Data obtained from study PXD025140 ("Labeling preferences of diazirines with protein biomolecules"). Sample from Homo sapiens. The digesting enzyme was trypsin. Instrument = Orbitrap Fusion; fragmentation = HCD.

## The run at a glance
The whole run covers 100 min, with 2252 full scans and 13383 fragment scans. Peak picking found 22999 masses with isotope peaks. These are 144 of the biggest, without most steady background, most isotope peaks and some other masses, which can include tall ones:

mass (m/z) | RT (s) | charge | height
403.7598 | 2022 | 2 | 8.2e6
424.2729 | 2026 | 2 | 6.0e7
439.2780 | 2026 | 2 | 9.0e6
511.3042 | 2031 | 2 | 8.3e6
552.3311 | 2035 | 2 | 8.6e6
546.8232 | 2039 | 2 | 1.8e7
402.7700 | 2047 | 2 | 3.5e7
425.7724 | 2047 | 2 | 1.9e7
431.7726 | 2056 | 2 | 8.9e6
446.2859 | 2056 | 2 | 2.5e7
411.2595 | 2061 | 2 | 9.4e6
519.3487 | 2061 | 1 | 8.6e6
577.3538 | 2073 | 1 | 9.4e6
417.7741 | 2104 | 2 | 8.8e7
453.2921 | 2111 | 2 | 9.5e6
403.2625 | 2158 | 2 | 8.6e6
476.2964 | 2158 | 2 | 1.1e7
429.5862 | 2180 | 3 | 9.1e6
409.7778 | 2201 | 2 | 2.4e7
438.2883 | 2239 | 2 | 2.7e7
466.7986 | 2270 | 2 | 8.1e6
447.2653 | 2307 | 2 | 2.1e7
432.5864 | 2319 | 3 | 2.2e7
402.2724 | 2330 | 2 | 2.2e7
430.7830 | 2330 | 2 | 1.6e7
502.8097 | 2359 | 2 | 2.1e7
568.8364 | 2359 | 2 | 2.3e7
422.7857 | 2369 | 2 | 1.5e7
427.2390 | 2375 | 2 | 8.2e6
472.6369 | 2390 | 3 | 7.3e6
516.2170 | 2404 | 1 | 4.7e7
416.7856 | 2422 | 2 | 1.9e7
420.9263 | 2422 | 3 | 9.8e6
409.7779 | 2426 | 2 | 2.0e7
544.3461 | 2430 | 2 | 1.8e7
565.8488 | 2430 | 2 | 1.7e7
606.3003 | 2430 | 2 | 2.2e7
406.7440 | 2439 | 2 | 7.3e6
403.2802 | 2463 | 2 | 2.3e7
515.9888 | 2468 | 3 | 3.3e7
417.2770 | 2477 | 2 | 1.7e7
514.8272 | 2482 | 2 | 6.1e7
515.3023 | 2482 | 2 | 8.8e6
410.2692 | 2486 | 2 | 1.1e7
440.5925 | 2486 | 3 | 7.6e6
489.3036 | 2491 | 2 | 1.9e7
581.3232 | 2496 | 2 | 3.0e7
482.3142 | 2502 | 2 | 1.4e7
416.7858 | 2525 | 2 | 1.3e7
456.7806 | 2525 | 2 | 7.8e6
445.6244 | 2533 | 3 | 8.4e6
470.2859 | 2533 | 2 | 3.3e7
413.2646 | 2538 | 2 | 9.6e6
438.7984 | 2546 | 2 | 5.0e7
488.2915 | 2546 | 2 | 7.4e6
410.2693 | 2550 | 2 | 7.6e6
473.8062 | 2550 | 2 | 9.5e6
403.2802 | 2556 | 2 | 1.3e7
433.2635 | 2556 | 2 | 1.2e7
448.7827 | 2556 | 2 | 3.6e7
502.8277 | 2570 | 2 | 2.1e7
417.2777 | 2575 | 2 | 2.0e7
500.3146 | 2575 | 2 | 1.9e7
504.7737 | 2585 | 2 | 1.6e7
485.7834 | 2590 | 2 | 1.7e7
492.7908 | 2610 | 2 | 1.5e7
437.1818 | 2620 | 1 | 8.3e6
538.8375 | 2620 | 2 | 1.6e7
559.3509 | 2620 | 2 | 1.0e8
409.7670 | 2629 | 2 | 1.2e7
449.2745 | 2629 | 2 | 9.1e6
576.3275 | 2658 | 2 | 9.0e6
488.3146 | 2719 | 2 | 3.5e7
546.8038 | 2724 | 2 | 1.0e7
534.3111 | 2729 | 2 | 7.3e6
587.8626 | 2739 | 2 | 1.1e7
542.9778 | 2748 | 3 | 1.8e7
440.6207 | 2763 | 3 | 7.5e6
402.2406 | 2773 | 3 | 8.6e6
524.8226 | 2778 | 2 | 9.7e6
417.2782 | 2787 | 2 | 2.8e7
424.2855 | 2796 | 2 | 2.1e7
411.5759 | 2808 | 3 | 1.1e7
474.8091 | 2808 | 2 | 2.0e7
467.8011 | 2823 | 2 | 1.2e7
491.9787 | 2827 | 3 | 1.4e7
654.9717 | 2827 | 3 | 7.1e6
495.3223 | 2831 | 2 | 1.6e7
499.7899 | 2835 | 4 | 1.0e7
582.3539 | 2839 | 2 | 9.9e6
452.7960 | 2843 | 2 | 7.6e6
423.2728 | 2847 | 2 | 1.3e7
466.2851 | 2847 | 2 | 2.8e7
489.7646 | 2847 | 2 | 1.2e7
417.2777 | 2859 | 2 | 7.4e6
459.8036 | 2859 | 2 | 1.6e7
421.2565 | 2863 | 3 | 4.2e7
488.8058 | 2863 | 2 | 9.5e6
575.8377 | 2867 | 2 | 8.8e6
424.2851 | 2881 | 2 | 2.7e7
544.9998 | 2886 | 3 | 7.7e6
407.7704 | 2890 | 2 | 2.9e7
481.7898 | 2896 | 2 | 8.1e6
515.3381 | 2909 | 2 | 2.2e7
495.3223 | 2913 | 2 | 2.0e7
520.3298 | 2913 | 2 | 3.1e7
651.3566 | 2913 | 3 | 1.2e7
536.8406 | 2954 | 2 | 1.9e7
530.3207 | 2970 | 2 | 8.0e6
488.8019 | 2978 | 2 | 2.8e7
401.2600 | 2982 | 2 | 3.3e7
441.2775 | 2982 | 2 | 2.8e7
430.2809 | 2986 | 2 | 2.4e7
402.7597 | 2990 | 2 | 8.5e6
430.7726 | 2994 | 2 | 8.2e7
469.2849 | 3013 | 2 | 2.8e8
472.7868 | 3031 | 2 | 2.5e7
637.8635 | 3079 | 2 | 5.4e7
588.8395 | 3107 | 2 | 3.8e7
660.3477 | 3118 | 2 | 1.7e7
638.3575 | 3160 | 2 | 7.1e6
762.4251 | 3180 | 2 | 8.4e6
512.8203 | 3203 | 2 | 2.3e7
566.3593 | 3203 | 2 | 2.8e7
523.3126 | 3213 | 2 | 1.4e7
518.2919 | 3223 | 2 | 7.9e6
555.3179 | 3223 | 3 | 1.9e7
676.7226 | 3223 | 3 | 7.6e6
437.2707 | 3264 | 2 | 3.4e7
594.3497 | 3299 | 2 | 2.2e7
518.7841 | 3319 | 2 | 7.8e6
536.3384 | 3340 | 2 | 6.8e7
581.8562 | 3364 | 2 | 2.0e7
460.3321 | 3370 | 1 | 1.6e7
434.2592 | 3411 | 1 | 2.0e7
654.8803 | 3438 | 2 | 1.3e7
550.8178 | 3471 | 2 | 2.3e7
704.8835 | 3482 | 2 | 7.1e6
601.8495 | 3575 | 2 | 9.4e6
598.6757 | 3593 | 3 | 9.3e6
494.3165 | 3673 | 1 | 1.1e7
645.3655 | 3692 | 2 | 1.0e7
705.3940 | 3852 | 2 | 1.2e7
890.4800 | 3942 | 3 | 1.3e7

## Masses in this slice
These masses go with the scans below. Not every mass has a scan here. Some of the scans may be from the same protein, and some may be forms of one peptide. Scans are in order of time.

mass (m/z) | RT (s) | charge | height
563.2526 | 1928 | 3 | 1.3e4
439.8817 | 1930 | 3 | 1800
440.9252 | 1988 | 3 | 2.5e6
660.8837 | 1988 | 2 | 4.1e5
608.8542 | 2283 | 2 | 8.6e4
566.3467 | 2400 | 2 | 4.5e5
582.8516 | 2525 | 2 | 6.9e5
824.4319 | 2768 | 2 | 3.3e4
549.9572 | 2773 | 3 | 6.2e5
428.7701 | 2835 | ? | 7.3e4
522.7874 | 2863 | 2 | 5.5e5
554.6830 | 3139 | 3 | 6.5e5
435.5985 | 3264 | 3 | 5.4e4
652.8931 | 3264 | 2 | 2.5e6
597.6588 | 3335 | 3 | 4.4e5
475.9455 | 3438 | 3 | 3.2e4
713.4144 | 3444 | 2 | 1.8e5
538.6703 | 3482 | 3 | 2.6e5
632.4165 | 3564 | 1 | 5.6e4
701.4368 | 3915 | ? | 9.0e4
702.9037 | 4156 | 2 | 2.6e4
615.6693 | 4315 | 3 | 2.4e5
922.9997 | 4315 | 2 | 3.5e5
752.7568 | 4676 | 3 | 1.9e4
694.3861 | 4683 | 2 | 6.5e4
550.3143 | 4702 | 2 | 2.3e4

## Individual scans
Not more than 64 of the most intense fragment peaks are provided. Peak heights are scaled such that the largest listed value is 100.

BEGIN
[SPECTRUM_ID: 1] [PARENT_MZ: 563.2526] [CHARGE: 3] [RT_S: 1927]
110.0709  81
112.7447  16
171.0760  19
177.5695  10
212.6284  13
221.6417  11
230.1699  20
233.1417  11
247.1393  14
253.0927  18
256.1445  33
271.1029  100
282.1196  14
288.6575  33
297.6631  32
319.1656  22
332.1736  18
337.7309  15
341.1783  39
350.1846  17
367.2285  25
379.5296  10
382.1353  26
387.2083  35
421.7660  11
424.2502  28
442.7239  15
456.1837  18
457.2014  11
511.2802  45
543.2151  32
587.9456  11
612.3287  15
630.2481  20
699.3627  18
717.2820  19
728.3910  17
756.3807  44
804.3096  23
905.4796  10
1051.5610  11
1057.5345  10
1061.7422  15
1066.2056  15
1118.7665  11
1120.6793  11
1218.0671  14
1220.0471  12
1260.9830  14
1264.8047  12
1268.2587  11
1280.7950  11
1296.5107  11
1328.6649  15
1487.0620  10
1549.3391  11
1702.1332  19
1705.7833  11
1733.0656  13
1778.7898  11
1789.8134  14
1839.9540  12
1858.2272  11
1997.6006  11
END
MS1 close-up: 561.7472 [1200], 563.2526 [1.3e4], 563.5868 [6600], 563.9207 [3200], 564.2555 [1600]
Sequences that fit:
1) (+229.16)-HGSTSGQSSSSGQHD (99%)
What each peak is: 271.1029 -> y2; 456.1837 -> y4; 543.2151 -> y5; 630.2481 -> y6; 717.2820 -> y7; 804.3096 -> y8; 367.2285 -> b1; 424.2502 -> b2; 212.6284 -> b2^2+; 511.2802 -> b3; 256.1445 -> b3^2+; 612.3287 -> b4; 699.3627 -> b5; 350.1846 -> b5^2+; 756.3807 -> b6; 442.7239 -> b7^2+; 253.0927 -> y2-H2O; 382.1353 -> y3-NH3; 247.1393 -> b3-H2O^2+; 297.6631 -> b4-H2O^2+; 341.1783 -> b5-H2O^2+; 728.3910 -> a6; 110.0709 -> H immonium; 230.1699 -> cleaved tag

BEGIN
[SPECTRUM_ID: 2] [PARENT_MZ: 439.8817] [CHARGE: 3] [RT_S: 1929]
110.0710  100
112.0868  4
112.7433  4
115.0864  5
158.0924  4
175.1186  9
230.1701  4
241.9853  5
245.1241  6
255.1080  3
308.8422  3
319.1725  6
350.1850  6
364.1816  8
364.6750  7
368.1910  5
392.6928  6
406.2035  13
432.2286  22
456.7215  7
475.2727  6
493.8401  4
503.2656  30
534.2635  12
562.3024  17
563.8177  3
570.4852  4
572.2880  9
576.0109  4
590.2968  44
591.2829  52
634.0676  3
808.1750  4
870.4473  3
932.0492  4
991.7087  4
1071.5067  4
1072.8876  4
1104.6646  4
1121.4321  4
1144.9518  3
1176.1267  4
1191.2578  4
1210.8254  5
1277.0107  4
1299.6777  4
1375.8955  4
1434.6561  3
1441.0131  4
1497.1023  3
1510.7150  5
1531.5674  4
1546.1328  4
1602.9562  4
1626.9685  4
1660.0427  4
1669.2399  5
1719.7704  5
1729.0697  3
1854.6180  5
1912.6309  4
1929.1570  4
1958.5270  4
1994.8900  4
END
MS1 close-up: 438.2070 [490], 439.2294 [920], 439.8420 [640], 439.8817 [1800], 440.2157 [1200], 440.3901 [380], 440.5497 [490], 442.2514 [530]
Sequences that fit:
1) (+229.16)-SDASHGQSGSR (99%)
What each peak is: 175.1186 -> y1; 319.1725 -> y3; 406.2035 -> y4; 534.2635 -> y5; 591.2829 -> y6; 364.6750 -> y7^2+; 432.2286 -> b2; 503.2656 -> b3; 590.2968 -> b4; 364.1816 -> b5^2+; 392.6928 -> b6^2+; 456.7215 -> b7^2+; 158.0924 -> y1-NH3; 245.1241 -> y2-NH3; 572.2880 -> b4-H2O; 475.2727 -> a3; 562.3024 -> a4; 110.0710 -> H immonium; 112.0868 -> R-NH3 immonium; 230.1701 -> cleaved tag

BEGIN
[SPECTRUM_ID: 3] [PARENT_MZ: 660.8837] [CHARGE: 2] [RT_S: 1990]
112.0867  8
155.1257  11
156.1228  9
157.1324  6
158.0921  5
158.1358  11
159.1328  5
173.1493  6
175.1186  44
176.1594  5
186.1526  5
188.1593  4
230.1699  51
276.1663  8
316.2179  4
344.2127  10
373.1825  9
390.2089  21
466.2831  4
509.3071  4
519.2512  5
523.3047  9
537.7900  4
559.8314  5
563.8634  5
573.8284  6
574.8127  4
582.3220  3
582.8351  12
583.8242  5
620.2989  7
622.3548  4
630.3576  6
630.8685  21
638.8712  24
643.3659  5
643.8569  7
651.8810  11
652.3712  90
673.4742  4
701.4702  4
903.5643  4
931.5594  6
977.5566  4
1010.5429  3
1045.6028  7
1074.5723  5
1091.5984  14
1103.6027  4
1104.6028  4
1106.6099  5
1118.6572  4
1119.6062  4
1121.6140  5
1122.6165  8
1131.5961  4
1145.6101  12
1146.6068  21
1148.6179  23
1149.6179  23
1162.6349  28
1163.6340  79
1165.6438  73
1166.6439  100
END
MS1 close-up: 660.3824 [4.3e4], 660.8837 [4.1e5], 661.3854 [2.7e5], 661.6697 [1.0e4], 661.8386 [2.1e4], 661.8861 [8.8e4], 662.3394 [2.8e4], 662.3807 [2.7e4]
Sequences that fit:
1) (+229.16)-NK(+229.16)TENTR (99%)
What each peak is: 175.1186 -> y1; 276.1663 -> y2; 390.2089 -> y3; 519.2512 -> y4; 620.2989 -> y5; 977.5566 -> y6; 344.2127 -> b1; 701.4702 -> b2; 931.5594 -> b4; 466.2831 -> b4^2+; 1045.6028 -> b5; 523.3047 -> b5^2+; 573.8284 -> b6^2+; 158.0921 -> y1-NH3; 373.1825 -> y3-NH3; 316.2179 -> a1; 673.4742 -> a2; 903.5643 -> a4; 651.8810 -> precursor-H2O^2+; 652.3712 -> precursor-NH3^2+; 112.0867 -> R-NH3 immonium; 230.1699 -> cleaved tag

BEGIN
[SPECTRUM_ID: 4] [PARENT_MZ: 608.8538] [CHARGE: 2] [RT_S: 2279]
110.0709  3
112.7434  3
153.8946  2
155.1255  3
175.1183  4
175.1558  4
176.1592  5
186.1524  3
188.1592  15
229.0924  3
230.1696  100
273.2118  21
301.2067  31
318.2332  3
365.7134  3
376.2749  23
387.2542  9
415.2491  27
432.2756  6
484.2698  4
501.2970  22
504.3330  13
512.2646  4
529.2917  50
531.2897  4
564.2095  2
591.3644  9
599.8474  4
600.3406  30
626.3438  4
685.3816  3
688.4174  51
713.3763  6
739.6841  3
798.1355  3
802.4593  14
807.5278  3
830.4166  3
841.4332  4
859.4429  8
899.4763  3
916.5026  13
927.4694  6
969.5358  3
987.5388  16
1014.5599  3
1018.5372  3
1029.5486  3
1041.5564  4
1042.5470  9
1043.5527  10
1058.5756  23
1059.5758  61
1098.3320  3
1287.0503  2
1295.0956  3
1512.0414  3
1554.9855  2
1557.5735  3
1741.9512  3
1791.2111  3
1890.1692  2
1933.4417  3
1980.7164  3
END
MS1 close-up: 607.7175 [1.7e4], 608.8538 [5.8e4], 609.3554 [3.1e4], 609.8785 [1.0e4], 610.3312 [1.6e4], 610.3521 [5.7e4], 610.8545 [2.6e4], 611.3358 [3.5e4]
Sequences that fit:
1) (+229.16)-ANNPSQK(+229.16) (99%)
What each peak is: 376.2749 -> y1; 504.3330 -> y2; 591.3644 -> y3; 688.4174 -> y4; 802.4593 -> y5; 916.5026 -> y6; 301.2067 -> b1; 415.2491 -> b2; 529.2917 -> b3; 626.3438 -> b4; 713.3763 -> b5; 841.4332 -> b6; 899.4763 -> y6-NH3; 512.2646 -> b3-NH3; 273.2118 -> a1; 387.2542 -> a2; 501.2970 -> a3; 685.3816 -> a5; 599.8474 -> precursor-H2O^2+; 600.3406 -> precursor-NH3^2+; 229.0924 -> NN internal; 230.1696 -> cleaved tag

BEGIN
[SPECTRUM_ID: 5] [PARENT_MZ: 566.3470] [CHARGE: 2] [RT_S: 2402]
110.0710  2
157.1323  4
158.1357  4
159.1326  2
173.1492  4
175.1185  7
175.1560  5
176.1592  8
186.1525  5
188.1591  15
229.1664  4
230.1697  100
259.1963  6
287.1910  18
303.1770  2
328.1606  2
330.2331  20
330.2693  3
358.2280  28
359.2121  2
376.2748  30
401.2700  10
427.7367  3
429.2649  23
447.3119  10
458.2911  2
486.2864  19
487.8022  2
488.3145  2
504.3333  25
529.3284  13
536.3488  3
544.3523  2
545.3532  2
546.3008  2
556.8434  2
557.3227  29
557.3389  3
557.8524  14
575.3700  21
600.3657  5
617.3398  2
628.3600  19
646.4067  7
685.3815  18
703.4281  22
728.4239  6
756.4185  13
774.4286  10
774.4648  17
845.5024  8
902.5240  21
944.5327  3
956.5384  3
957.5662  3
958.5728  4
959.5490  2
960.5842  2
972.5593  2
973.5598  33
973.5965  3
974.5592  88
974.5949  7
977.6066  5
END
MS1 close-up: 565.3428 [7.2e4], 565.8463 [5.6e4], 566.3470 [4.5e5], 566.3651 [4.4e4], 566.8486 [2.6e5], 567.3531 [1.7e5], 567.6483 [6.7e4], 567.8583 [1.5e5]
Sequences that fit:
1) (+229.16)-GAAGAAGAK(+229.16) (99%)
What each peak is: 376.2748 -> y1; 447.3119 -> y2; 504.3333 -> y3; 575.3700 -> y4; 646.4067 -> y5; 703.4281 -> y6; 774.4648 -> y7; 845.5024 -> y8; 287.1910 -> b1; 358.2280 -> b2; 429.2649 -> b3; 486.2864 -> b4; 557.3227 -> b5; 628.3600 -> b6; 685.3815 -> b7; 756.4185 -> b8; 259.1963 -> a1; 330.2331 -> a2; 401.2700 -> a3; 458.2911 -> a4; 529.3284 -> a5; 600.3657 -> a6; 728.4239 -> a8; 557.3389 -> precursor-H2O^2+; 230.1697 -> cleaved tag

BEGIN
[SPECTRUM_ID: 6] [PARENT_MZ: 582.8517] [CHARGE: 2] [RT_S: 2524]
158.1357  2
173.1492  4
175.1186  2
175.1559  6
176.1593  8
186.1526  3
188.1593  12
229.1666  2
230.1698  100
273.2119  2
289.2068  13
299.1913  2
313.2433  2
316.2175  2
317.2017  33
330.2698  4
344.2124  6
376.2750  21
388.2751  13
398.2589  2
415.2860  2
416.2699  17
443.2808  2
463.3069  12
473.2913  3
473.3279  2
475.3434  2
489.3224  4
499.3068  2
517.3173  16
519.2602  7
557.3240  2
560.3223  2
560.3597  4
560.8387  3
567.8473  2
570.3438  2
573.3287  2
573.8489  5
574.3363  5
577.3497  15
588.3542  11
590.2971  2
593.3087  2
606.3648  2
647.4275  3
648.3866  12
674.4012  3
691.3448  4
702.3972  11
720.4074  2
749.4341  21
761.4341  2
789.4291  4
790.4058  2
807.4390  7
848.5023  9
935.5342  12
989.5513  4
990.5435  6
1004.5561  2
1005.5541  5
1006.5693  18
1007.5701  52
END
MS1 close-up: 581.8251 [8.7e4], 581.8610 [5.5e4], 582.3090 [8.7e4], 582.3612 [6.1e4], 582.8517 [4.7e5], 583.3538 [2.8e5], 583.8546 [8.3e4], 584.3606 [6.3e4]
Sequences that fit:
1) (+229.16)-SVTANSK(+229.16) (99%)
What each peak is: 376.2750 -> y1; 463.3069 -> y2; 577.3497 -> y3; 648.3866 -> y4; 749.4341 -> y5; 848.5023 -> y6; 317.2017 -> b1; 416.2699 -> b2; 517.3173 -> b3; 588.3542 -> b4; 702.3972 -> b5; 789.4291 -> b6; 560.3223 -> y3-NH3; 398.2589 -> b2-H2O; 499.3068 -> b3-H2O; 570.3438 -> b4-H2O; 289.2068 -> a1; 388.2751 -> a2; 489.3224 -> a3; 560.3597 -> a4; 674.4012 -> a5; 761.4341 -> a6; 573.8489 -> precursor-H2O^2+; 574.3363 -> precursor-NH3^2+; 230.1698 -> cleaved tag

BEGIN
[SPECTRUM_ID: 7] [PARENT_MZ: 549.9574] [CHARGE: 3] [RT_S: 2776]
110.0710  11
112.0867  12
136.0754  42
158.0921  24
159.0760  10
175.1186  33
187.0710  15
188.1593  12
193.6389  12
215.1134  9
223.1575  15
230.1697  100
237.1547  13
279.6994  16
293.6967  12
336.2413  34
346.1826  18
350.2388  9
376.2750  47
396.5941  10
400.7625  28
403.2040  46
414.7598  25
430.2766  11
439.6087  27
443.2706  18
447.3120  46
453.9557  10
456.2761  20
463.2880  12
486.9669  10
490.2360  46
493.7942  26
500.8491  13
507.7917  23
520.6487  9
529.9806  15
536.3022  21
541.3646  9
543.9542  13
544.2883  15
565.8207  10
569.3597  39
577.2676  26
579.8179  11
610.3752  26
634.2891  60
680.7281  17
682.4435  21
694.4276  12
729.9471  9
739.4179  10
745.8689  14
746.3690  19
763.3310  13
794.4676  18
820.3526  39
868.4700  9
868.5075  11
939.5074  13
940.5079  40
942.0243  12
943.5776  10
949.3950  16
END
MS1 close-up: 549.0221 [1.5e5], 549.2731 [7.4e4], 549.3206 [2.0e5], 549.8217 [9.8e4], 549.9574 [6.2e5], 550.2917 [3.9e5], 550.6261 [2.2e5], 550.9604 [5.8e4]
Sequences that fit:
1) (+229.16)-RSLLEGEGSSGGGGR (99%)
What each peak is: 175.1186 -> y1; 346.1826 -> y4; 403.2040 -> y5; 490.2360 -> y6; 577.2676 -> y7; 634.2891 -> y8; 763.3310 -> y9; 820.3526 -> y10; 949.3950 -> y11; 193.6389 -> b1^2+; 237.1547 -> b2^2+; 293.6967 -> b3^2+; 350.2388 -> b4^2+; 414.7598 -> b5^2+; 443.2706 -> b6^2+; 507.7917 -> b7^2+; 536.3022 -> b8^2+; 579.8179 -> b9^2+; 158.0921 -> y1-NH3; 215.1134 -> y2-NH3; 456.2761 -> b2-NH3; 569.3597 -> b3-NH3; 682.4435 -> b4-NH3; 868.5075 -> b6-NH3; 543.9542 -> precursor-H2O^3+; 159.0760 -> EG-CO internal; 187.0710 -> EG internal; 112.0867 -> R-NH3 immonium; 230.1697 -> cleaved tag; 544.2883 -> precursor-H2O^3+ isotope

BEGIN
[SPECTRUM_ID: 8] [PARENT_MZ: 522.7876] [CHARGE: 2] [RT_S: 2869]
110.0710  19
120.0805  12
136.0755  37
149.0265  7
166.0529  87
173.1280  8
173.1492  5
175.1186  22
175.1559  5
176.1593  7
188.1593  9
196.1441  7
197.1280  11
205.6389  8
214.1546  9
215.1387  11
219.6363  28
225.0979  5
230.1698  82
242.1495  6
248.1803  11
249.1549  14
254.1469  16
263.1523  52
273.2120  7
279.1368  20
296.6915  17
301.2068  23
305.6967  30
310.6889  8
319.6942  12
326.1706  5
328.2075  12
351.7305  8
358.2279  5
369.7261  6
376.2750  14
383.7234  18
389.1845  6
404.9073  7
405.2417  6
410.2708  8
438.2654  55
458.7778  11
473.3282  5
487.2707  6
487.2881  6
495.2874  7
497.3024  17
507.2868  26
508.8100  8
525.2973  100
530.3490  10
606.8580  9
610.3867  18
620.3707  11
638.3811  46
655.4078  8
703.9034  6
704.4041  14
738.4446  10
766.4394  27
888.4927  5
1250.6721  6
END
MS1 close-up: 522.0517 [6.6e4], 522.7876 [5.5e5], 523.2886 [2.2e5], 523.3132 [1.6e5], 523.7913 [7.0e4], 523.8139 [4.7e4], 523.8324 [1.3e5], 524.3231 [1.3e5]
Sequences that fit:
1) (+229.16)-AHSIQIM(+15.99) (99%)
What each peak is: 166.0529 -> y1; 279.1368 -> y2; 301.2068 -> b1; 438.2654 -> b2; 525.2973 -> b3; 638.3811 -> b4; 319.6942 -> b4^2+; 766.4394 -> b5; 383.7234 -> b5^2+; 215.1387 -> y2-CH4SO; 389.1845 -> y3-H2O; 507.2868 -> b3-H2O; 620.3707 -> b4-H2O; 310.6889 -> b4-H2O^2+; 273.2120 -> a1; 410.2708 -> a2; 497.3024 -> a3; 610.3867 -> a4; 738.4446 -> a5; 214.1546 -> IQ-CO internal; 225.0979 -> HS internal; 242.1495 -> IQ internal; 110.0710 -> H immonium; 230.1698 -> cleaved tag

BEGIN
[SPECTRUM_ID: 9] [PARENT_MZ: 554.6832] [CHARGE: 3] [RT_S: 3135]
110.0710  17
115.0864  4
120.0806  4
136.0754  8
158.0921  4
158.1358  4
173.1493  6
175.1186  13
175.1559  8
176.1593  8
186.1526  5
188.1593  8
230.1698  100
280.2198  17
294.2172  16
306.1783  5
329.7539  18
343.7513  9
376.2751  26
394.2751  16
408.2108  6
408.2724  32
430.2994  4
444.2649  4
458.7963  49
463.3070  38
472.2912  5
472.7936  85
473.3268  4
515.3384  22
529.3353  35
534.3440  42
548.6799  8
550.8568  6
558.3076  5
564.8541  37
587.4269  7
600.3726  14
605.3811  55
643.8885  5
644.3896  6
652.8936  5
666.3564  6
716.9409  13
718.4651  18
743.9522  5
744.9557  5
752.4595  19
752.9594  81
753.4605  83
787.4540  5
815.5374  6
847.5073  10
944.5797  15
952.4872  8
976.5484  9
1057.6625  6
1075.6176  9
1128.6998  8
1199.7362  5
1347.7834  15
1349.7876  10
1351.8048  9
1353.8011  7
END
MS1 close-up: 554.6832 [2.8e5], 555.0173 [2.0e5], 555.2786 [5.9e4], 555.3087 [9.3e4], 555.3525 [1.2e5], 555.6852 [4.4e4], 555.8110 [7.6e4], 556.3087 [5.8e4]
Sequences that fit:
1) (+229.16)-K(+229.16)VEEIAASK(+229.16) (99%)
What each peak is: 376.2751 -> y1; 463.3070 -> y2; 534.3440 -> y3; 605.3811 -> y4; 718.4651 -> y5; 847.5073 -> y6; 976.5484 -> y7; 1075.6176 -> y8; 587.4269 -> b1; 294.2172 -> b1^2+; 343.7513 -> b2^2+; 815.5374 -> b3; 408.2724 -> b3^2+; 944.5797 -> b4; 472.7936 -> b4^2+; 1057.6625 -> b5; 529.3353 -> b5^2+; 1128.6998 -> b6; 564.8541 -> b6^2+; 1199.7362 -> b7; 600.3726 -> b7^2+; 643.8885 -> b8^2+; 548.6799 -> precursor-H2O^3+; 230.1698 -> cleaved tag; 644.3896 -> b8^2+ isotope

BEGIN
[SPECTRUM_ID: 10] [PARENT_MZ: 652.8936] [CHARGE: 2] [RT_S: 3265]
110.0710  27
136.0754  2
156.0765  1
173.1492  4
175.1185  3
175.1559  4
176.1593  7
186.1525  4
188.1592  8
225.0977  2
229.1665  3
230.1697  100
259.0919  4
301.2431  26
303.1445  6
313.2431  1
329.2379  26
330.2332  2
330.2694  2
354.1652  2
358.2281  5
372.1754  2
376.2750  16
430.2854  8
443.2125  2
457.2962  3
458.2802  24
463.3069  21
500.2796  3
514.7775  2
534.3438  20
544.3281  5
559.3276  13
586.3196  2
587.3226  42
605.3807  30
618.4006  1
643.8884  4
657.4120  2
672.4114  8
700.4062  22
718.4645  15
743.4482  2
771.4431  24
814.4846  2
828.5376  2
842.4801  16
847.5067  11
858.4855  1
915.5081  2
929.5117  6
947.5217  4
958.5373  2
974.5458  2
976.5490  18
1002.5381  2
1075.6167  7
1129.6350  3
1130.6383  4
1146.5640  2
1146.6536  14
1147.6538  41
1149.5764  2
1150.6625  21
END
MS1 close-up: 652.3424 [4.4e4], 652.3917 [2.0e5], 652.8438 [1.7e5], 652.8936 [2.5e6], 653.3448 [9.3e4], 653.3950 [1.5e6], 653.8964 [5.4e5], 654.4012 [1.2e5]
Relative to scan 9, the neutral mass is about 357.26 Da lighter. Recurring here: scan 9's y1, y2, y3, y4, y5, y6 and y7. Shifted by that mass: that scan's b3 to 458.2802 (b2 here), b4 to 587.3226 (b3 here), b5 to 700.4062 (b4 here), b6 to 771.4431 (b5 here), b7 to 842.4801 (b6 here).
Sequences that fit:
1) (+229.16)-VEEIAASK(+229.16) (99%)
What each peak is: 376.2750 -> y1; 463.3069 -> y2; 534.3438 -> y3; 605.3807 -> y4; 718.4645 -> y5; 847.5067 -> y6; 976.5490 -> y7; 329.2379 -> b1; 458.2802 -> b2; 587.3226 -> b3; 700.4062 -> b4; 771.4431 -> b5; 842.4801 -> b6; 929.5117 -> b7; 958.5373 -> y7-H2O; 301.2431 -> a1; 430.2854 -> a2; 559.3276 -> a3; 672.4114 -> a4; 743.4482 -> a5; 814.4846 -> a6; 643.8884 -> precursor-H2O^2+; 259.0919 -> EE internal; 354.1652 -> EEI-H2O internal; 372.1754 -> EEI internal; 443.2125 -> EEIA internal; 230.1697 -> cleaved tag

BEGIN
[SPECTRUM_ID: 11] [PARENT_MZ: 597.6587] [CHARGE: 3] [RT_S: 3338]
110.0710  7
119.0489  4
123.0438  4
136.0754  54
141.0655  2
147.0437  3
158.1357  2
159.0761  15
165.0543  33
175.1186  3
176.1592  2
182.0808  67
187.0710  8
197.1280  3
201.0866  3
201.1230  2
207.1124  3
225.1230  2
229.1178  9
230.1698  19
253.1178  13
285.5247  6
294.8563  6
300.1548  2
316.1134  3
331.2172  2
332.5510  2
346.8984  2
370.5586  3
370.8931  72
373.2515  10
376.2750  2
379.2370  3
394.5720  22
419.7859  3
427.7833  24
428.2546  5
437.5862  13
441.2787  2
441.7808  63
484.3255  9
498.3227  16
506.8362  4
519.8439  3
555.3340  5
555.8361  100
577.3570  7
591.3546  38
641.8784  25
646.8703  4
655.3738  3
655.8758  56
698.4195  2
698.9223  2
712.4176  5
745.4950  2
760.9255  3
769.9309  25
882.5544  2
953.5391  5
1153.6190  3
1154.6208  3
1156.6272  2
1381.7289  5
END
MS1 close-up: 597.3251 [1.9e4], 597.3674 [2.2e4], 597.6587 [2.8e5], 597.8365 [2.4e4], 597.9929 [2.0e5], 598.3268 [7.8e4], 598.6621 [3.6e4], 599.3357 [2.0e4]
Sequences that fit:
1) (+229.16)-TK(+229.16)GHLDAELDAY (99%)
What each peak is: 182.0808 -> y1; 253.1178 -> y2; 331.2172 -> b1; 745.4950 -> b3; 373.2515 -> b3^2+; 882.5544 -> b4; 441.7808 -> b4^2+; 498.3227 -> b5^2+; 555.8361 -> b6^2+; 591.3546 -> b7^2+; 655.8758 -> b8^2+; 712.4176 -> b9^2+; 769.9309 -> b10^2+; 646.8703 -> b8-H2O^2+; 760.9255 -> b10-H2O^2+; 159.0761 -> DA-CO internal; 187.0710 -> DA internal; 201.0866 -> AE internal; 201.1230 -> LD-CO internal; 229.1178 -> LD internal; 300.1548 -> LDA internal; 316.1134 -> DAE internal; 110.0710 -> H immonium; 136.0754 -> Y immonium; 230.1698 -> cleaved tag

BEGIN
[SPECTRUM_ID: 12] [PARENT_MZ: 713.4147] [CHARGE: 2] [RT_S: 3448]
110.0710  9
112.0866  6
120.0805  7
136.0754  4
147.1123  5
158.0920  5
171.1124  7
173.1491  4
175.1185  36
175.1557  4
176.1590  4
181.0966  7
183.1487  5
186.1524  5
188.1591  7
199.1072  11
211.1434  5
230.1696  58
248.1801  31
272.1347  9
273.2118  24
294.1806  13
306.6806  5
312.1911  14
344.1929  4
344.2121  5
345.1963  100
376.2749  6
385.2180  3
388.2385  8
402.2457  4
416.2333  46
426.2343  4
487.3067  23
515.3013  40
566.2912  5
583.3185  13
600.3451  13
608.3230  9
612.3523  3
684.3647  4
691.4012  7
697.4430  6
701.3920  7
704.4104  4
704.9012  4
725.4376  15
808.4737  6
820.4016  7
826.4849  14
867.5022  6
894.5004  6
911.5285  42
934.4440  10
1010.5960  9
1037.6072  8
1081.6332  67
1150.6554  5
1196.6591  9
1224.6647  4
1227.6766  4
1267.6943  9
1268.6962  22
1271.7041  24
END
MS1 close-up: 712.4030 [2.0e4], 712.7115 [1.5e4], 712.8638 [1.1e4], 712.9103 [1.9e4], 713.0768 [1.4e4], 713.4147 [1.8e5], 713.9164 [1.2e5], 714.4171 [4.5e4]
Sequences that fit:
1) (+229.16)-N(+0.98)AVPITPTLNR (99%)
What each peak is: 175.1185 -> y1; 402.2457 -> y3; 600.3451 -> y5; 701.3920 -> y6; 911.5285 -> y8; 1010.5960 -> y9; 1081.6332 -> y10; 345.1963 -> b1; 416.2333 -> b2; 515.3013 -> b3; 612.3523 -> b4; 725.4376 -> b5; 826.4849 -> b6; 158.0920 -> y1-NH3; 272.1347 -> y2-NH3; 385.2180 -> y3-NH3; 583.3185 -> y5-NH3; 684.3647 -> y6-NH3; 894.5004 -> y8-NH3; 808.4737 -> b6-H2O; 388.2385 -> a2; 487.3067 -> a3; 697.4430 -> a5; 704.4104 -> precursor-H2O^2+; 704.9012 -> precursor-NH3^2+; 171.1124 -> AV internal; 181.0966 -> TP-H2O internal; 183.1487 -> PI-CO internal; 199.1072 -> TP internal; 211.1434 -> PI internal; 294.1806 -> PIT-H2O internal; 312.1911 -> PIT internal; 426.2343 -> PTLN internal; 112.0866 -> R-NH3 immonium; 230.1696 -> cleaved tag

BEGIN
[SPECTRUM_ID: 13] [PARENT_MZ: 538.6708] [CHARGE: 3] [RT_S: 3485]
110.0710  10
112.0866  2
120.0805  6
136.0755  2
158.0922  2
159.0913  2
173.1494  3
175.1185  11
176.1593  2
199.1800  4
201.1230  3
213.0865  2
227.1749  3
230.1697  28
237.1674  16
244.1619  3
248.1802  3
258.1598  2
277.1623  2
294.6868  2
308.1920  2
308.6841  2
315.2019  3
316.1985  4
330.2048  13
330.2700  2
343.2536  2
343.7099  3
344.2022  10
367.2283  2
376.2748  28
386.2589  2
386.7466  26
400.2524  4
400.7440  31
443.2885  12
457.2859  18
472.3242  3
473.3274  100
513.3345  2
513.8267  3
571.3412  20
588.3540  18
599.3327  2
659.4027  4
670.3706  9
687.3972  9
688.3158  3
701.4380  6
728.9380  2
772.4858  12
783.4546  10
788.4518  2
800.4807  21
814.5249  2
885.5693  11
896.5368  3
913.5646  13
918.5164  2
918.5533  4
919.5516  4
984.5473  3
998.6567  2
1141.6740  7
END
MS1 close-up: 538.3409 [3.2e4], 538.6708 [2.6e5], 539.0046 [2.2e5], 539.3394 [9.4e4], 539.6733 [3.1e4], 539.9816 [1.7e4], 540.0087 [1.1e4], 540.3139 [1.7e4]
Sequences that fit:
1) (+229.16)-RETALLIDPK(+229.16) (99%)
What each peak is: 376.2748 -> y1; 473.3274 -> y2; 237.1674 -> y2^2+; 588.3540 -> y3; 701.4380 -> y4; 814.5249 -> y5; 258.1598 -> b2^2+; 308.6841 -> b3^2+; 687.3972 -> b4; 344.2022 -> b4^2+; 800.4807 -> b5; 400.7440 -> b5^2+; 913.5646 -> b6; 457.2859 -> b6^2+; 513.8267 -> b7^2+; 1141.6740 -> b8; 571.3412 -> b8^2+; 599.3327 -> b3-NH3; 670.3706 -> b4-NH3; 783.4546 -> b5-NH3; 896.5368 -> b6-NH3; 659.4027 -> a4; 772.4858 -> a5; 885.5693 -> a6; 199.1800 -> LL-CO internal; 213.0865 -> DP internal; 227.1749 -> LL internal; 112.0866 -> R-NH3 immonium; 230.1697 -> cleaved tag

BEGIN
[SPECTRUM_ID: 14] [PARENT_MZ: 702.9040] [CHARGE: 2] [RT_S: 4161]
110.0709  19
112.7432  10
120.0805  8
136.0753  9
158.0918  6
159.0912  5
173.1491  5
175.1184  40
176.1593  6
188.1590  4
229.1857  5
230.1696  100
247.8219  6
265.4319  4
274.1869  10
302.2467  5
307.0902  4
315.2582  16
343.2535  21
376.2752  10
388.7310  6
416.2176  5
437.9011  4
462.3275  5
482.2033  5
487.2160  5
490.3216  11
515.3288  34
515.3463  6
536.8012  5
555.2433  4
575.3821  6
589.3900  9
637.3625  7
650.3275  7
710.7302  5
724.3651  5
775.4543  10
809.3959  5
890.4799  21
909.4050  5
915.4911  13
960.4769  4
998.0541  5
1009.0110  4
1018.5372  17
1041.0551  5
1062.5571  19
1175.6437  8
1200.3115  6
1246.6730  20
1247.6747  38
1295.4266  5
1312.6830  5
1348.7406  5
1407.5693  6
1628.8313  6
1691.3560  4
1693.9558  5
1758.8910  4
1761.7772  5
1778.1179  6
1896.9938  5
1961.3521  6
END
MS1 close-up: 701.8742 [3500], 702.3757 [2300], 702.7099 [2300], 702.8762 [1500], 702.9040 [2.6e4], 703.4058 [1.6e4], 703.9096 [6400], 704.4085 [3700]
Sequences that fit:
1) (+229.16)-LFVDADQIVR (50%)
2) (+229.16)-IFVDADQIVR (50%)
The sequence fits with Ile and with Leu.
What each peak is (best match): 175.1184 -> y1; 274.1869 -> y2; 515.3288 -> y4; 915.4911 -> y8; 1062.5571 -> y9; 343.2535 -> b1; 490.3216 -> b2; 589.3900 -> b3; 775.4543 -> b5; 890.4799 -> b6; 1018.5372 -> b7; 158.0918 -> y1-NH3; 315.2582 -> a1; 462.3275 -> a2; 120.0805 -> F immonium; 230.1696 -> cleaved tag

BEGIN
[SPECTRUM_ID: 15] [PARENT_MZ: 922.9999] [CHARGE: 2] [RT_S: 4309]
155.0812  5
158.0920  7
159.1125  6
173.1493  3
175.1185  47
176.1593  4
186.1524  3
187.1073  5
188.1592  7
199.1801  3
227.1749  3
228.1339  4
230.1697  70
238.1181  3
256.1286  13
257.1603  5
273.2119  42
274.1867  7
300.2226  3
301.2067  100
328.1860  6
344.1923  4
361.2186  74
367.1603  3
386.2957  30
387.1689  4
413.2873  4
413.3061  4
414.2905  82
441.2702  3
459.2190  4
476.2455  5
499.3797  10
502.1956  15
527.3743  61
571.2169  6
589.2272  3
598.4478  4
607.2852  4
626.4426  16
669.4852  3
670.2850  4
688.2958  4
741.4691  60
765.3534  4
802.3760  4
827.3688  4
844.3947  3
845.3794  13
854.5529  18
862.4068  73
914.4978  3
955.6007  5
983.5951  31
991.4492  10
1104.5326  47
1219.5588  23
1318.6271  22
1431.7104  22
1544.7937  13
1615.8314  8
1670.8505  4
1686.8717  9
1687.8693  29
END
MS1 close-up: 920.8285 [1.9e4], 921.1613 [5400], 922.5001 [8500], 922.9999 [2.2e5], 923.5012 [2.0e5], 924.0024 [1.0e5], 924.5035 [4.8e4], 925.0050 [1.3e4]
Sequences that fit:
1) (+229.16)-AILVDLEPGTMDSVR (99%)
What each peak is: 175.1185 -> y1; 274.1867 -> y2; 361.2186 -> y3; 476.2455 -> y4; 607.2852 -> y5; 765.3534 -> y7; 862.4068 -> y8; 991.4492 -> y9; 1104.5326 -> y10; 1219.5588 -> y11; 1318.6271 -> y12; 1431.7104 -> y13; 1544.7937 -> y14; 301.2067 -> b1; 414.2905 -> b2; 527.3743 -> b3; 626.4426 -> b4; 741.4691 -> b5; 854.5529 -> b6; 983.5951 -> b7; 158.0920 -> y1-NH3; 257.1603 -> y2-NH3; 344.1923 -> y3-NH3; 459.2190 -> y4-NH3; 844.3947 -> y8-H2O; 845.3794 -> y8-NH3; 273.2119 -> a1; 386.2957 -> a2; 499.3797 -> a3; 598.4478 -> a4; 955.6007 -> a7; 155.0812 -> PG internal; 159.1125 -> SV-CO internal; 187.1073 -> SV internal; 199.1801 -> IL-CO internal; 227.1749 -> IL internal; 238.1181 -> PGT-H2O internal; 256.1286 -> PGT internal; 328.1860 -> LVD internal; 387.1689 -> PGTM internal; 441.2702 -> ILVD internal; 502.1956 -> PGTMD internal; 589.2272 -> PGTMDS internal; 230.1697 -> cleaved tag

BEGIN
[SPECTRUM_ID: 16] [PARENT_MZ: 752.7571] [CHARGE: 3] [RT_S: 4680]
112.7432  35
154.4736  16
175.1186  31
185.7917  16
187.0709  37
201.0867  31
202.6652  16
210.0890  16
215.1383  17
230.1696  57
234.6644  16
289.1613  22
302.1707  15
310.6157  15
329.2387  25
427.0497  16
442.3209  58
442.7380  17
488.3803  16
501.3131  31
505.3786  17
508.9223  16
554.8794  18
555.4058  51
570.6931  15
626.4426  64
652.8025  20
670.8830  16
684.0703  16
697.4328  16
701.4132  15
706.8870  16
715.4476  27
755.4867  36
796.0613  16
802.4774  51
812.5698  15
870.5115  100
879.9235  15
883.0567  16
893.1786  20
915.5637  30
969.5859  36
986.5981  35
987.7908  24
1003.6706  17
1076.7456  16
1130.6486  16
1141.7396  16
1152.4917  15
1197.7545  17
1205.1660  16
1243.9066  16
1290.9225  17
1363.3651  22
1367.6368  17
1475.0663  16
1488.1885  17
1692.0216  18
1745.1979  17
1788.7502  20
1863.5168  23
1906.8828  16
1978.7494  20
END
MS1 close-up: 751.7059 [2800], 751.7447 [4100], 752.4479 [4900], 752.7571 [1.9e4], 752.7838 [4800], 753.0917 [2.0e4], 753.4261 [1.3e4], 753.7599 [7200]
Sequences that fit:
1) (+229.16)-VIIAEDVDGEALSTLVLNR (99%)
What each peak is: 175.1186 -> y1; 289.1613 -> y2; 501.3131 -> y4; 715.4476 -> y6; 802.4774 -> y7; 915.5637 -> y8; 986.5981 -> y9; 329.2387 -> b1; 442.3209 -> b2; 555.4058 -> b3; 626.4426 -> b4; 755.4867 -> b5; 870.5115 -> b6; 969.5859 -> b7; 697.4328 -> y6-H2O; 302.1707 -> LST internal; 230.1696 -> cleaved tag

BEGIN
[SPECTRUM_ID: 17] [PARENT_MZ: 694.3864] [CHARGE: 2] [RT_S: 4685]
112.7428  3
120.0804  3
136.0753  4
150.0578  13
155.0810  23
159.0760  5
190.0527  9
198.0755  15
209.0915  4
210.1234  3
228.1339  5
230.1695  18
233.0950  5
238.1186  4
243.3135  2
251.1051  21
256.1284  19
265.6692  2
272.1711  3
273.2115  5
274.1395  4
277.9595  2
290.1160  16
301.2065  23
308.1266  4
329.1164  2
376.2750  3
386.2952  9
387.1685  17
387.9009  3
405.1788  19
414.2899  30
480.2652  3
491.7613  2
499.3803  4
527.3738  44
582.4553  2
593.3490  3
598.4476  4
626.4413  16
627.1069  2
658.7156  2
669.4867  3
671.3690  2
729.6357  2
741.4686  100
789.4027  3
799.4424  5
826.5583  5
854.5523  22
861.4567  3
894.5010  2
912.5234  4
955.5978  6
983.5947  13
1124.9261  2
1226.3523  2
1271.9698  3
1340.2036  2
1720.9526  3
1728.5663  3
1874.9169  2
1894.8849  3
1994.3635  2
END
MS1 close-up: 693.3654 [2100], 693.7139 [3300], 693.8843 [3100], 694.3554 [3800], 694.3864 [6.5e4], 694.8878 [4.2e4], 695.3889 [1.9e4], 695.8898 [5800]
Relative to scan 15, this peptide measures about 457.23 Da lighter. The peaks in common include scan 15's b1, b2, b3, b4, b5, b6 and b7. Moved by the same mass: scan 15's y5 to 150.0578 (y1 here), y7 to 308.1266 (y3 here), y8 to 405.1788 (y4 here).
Sequences that fit:
1) (+229.16)-AILVDLEPGTM (99%)
What each peak is: 150.0578 -> y1; 251.1051 -> y2; 308.1266 -> y3; 405.1788 -> y4; 301.2065 -> b1; 414.2899 -> b2; 527.3738 -> b3; 626.4413 -> b4; 741.4686 -> b5; 854.5523 -> b6; 983.5947 -> b7; 233.0950 -> y2-H2O; 290.1160 -> y3-H2O; 387.1685 -> y4-H2O; 273.2115 -> a1; 386.2952 -> a2; 499.3803 -> a3; 598.4476 -> a4; 826.5583 -> a6; 955.5978 -> a7; 155.0810 -> PG internal; 159.0760 -> GT internal; 238.1186 -> PGT-H2O internal; 256.1284 -> PGT internal; 230.1695 -> cleaved tag

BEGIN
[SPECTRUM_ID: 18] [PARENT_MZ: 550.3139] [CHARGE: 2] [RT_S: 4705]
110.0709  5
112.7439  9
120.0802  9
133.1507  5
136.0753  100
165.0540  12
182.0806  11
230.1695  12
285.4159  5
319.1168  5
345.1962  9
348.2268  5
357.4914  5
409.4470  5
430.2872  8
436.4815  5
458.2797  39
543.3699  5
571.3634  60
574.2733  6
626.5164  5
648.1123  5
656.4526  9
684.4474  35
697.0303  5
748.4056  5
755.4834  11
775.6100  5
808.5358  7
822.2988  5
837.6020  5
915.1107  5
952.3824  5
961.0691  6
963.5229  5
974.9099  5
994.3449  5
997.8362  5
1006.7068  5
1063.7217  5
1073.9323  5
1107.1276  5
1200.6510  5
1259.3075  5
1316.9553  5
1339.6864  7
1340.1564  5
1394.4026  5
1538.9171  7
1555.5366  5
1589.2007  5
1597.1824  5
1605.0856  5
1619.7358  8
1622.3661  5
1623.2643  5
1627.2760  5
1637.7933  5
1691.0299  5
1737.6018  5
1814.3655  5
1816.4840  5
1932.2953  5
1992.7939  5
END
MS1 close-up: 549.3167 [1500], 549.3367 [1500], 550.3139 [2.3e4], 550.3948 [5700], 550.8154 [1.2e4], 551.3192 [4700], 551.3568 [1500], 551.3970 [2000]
Sequences that fit:
1) (+229.16)-DLLIAYY (99%)
What each peak is: 182.0806 -> y1; 345.1962 -> b1; 458.2797 -> b2; 571.3634 -> b3; 684.4474 -> b4; 755.4834 -> b5; 430.2872 -> a2; 543.3699 -> a3; 656.4526 -> a4; 136.0753 -> Y immonium; 230.1695 -> cleaved tag

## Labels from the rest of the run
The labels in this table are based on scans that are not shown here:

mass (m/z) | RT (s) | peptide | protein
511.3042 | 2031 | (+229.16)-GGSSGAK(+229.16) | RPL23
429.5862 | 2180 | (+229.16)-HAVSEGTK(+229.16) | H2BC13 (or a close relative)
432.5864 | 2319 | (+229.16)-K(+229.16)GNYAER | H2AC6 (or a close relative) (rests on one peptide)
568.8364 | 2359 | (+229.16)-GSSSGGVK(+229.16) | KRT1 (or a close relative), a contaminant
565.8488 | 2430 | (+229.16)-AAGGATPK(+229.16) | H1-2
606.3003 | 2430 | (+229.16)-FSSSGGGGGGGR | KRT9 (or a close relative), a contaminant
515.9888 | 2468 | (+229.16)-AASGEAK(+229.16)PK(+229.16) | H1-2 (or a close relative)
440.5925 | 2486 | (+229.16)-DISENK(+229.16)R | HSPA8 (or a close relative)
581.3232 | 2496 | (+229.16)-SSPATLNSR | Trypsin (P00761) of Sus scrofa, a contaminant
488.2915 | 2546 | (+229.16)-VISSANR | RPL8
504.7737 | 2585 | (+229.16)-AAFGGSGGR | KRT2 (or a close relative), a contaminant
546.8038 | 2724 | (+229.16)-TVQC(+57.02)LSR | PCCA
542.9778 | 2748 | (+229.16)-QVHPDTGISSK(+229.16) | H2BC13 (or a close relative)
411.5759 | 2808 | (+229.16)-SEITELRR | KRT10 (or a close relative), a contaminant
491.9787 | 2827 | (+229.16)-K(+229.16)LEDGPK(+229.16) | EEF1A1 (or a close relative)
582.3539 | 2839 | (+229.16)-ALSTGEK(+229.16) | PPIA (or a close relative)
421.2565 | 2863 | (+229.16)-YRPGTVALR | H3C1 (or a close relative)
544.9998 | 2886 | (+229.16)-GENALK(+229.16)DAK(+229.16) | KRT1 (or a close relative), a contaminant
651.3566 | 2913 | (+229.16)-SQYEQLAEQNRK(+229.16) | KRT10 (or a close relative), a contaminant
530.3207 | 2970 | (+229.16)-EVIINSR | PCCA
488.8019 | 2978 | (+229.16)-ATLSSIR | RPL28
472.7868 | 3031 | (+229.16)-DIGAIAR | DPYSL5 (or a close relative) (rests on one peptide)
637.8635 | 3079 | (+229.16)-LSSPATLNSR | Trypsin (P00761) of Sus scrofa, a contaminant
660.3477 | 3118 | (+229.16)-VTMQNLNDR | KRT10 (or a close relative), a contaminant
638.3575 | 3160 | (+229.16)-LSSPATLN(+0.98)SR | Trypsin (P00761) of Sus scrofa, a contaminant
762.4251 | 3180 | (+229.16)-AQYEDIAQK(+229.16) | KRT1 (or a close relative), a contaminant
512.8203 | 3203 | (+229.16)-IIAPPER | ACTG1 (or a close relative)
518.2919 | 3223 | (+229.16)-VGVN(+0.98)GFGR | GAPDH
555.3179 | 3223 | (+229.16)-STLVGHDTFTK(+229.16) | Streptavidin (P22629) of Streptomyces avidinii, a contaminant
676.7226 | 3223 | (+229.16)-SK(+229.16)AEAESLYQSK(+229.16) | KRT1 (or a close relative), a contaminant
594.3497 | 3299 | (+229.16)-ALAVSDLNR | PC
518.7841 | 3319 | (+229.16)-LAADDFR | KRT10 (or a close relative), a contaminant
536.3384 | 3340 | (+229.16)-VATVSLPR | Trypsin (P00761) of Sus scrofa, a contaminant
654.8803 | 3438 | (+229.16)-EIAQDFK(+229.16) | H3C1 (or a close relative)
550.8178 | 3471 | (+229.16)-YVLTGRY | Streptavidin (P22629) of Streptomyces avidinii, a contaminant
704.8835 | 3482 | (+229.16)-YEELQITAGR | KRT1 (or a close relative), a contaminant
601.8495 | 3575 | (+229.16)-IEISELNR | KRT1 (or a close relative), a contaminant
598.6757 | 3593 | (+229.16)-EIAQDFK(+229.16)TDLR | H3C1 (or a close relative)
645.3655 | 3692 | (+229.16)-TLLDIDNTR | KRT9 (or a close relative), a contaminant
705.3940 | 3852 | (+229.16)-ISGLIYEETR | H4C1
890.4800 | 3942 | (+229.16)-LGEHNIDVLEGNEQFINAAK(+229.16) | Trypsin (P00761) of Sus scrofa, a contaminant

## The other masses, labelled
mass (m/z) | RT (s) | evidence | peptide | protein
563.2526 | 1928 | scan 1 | (+229.16)-HGSTSGQSSSSGQHD | HRNR, a contaminant
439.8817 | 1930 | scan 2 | (+229.16)-SDASHGQSGSR | FLG, a contaminant
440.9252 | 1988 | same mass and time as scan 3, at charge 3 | (+229.16)-NK(+229.16)TENTR | FLG, a contaminant
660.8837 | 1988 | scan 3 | (+229.16)-NK(+229.16)TENTR | FLG, a contaminant
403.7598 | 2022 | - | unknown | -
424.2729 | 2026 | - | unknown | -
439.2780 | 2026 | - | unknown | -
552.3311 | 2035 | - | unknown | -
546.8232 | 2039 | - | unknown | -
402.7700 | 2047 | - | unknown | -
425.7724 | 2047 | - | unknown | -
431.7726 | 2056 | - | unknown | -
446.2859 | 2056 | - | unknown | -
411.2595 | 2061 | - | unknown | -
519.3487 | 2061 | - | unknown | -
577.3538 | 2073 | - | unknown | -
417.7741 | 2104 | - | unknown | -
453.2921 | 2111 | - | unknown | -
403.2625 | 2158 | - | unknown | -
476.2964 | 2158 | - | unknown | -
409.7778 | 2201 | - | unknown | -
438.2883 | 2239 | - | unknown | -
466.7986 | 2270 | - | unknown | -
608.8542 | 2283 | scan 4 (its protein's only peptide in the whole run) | (+229.16)-ANNPSQK(+229.16) | ELAVL4 (or a close relative) (rests on one peptide)
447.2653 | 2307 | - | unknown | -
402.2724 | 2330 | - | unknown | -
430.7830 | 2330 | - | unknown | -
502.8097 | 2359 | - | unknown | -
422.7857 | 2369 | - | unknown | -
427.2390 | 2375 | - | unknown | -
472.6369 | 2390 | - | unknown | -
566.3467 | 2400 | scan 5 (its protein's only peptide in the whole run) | (+229.16)-GAAGAAGAK(+229.16) | PHOX2A (rests on one peptide)
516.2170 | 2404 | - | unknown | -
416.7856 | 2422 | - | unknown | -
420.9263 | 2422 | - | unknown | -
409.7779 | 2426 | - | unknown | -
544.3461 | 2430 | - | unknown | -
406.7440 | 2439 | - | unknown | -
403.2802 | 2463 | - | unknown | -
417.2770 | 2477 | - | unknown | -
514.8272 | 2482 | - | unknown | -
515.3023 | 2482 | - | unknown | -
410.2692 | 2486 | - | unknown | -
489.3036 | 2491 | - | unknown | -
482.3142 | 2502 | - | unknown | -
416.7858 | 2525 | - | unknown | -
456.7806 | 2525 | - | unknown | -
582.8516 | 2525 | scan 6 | (+229.16)-SVTANSK(+229.16) | LDHB
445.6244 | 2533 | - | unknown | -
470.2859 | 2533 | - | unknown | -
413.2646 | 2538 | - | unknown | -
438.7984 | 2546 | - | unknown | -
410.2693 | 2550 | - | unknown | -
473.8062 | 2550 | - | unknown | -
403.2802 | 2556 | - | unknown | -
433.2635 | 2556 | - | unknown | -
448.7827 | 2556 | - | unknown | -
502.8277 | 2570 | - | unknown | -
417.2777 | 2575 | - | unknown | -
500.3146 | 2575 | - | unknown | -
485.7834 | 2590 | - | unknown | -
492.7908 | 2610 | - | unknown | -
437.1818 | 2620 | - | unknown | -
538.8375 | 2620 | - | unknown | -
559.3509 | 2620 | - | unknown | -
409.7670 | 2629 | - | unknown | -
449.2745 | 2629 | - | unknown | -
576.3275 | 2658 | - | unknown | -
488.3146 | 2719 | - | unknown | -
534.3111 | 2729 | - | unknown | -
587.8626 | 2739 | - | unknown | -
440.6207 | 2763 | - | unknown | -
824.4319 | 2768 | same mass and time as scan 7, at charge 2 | (+229.16)-RSLLEGEGSSGGGGR | KRT10 (or a close relative), a contaminant
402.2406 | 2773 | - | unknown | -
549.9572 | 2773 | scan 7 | (+229.16)-RSLLEGEGSSGGGGR | KRT10 (or a close relative), a contaminant
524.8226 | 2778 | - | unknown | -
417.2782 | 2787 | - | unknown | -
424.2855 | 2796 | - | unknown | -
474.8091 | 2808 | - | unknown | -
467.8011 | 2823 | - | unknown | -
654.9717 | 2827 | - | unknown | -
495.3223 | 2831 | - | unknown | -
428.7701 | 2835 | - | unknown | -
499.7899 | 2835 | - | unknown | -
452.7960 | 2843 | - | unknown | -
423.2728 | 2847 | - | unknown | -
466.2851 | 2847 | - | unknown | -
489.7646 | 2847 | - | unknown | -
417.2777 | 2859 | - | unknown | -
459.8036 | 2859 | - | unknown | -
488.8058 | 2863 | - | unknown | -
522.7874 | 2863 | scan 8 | (+229.16)-AHSIQIM(+15.99) | RPL18A
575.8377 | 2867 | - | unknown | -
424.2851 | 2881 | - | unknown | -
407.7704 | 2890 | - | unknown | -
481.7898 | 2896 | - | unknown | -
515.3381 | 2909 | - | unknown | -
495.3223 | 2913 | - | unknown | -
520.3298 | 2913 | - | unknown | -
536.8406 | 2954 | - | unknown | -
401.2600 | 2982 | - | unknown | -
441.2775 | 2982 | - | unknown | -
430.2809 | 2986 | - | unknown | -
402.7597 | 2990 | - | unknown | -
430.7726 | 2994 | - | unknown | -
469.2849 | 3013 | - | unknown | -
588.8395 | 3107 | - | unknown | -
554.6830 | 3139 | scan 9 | (+229.16)-K(+229.16)VEEIAASK(+229.16) | RPL18A
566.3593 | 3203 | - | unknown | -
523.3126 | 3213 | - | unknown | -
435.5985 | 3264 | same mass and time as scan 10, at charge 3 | (+229.16)-VEEIAASK(+229.16) | RPL18A
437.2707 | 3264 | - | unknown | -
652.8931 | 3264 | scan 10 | (+229.16)-VEEIAASK(+229.16) | RPL18A
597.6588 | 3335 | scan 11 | (+229.16)-TK(+229.16)GHLDAELDAY | CHTOP
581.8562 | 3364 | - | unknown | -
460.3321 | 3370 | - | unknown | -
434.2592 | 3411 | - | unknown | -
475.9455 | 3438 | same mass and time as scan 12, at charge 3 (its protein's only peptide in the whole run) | (+229.16)-N(+0.98)AVPITPTLNR | CSN1S2 of Bos taurus, a contaminant (rests on one peptide)
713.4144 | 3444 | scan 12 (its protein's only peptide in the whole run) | (+229.16)-N(+0.98)AVPITPTLNR | CSN1S2 of Bos taurus, a contaminant (rests on one peptide)
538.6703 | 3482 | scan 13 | (+229.16)-RETALLIDPK(+229.16) | NPEPPS (or a close relative)
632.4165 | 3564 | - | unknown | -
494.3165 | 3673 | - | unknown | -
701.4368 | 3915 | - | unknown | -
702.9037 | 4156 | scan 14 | (+229.16)-LFVDADQIVR (I or L uncertain) | UGGT1 (or a close relative)
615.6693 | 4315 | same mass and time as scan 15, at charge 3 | (+229.16)-AILVDLEPGTMDSVR | TUBB (or a close relative)
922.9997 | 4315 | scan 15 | (+229.16)-AILVDLEPGTMDSVR | TUBB (or a close relative)
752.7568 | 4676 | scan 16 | (+229.16)-VIIAEDVDGEALSTLVLNR | HSPD1
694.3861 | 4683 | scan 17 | (+229.16)-AILVDLEPGTM | TUBB (or a close relative)
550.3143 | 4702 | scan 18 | (+229.16)-DLLIAYY | PDIA3

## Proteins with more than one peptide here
- Scans 2 and 3: 2 peptides of Filaggrin (FLG, P20930), a common contaminant. These scans cover residues 186-192 and 555-565 of its 4061 residues.
- Scans 8, 9 and 10: 3 peptides of Large ribosomal subunit protein eL20 (RPL18A, Q02543). These scans cover residues 121-136 of its 176 residues.
- Scans 15 and 17: 2 peptides of Tubulin beta chain (TUBB, P07437). These scans cover residues 63-77 of its 444 residues. Each could also come from a close relative.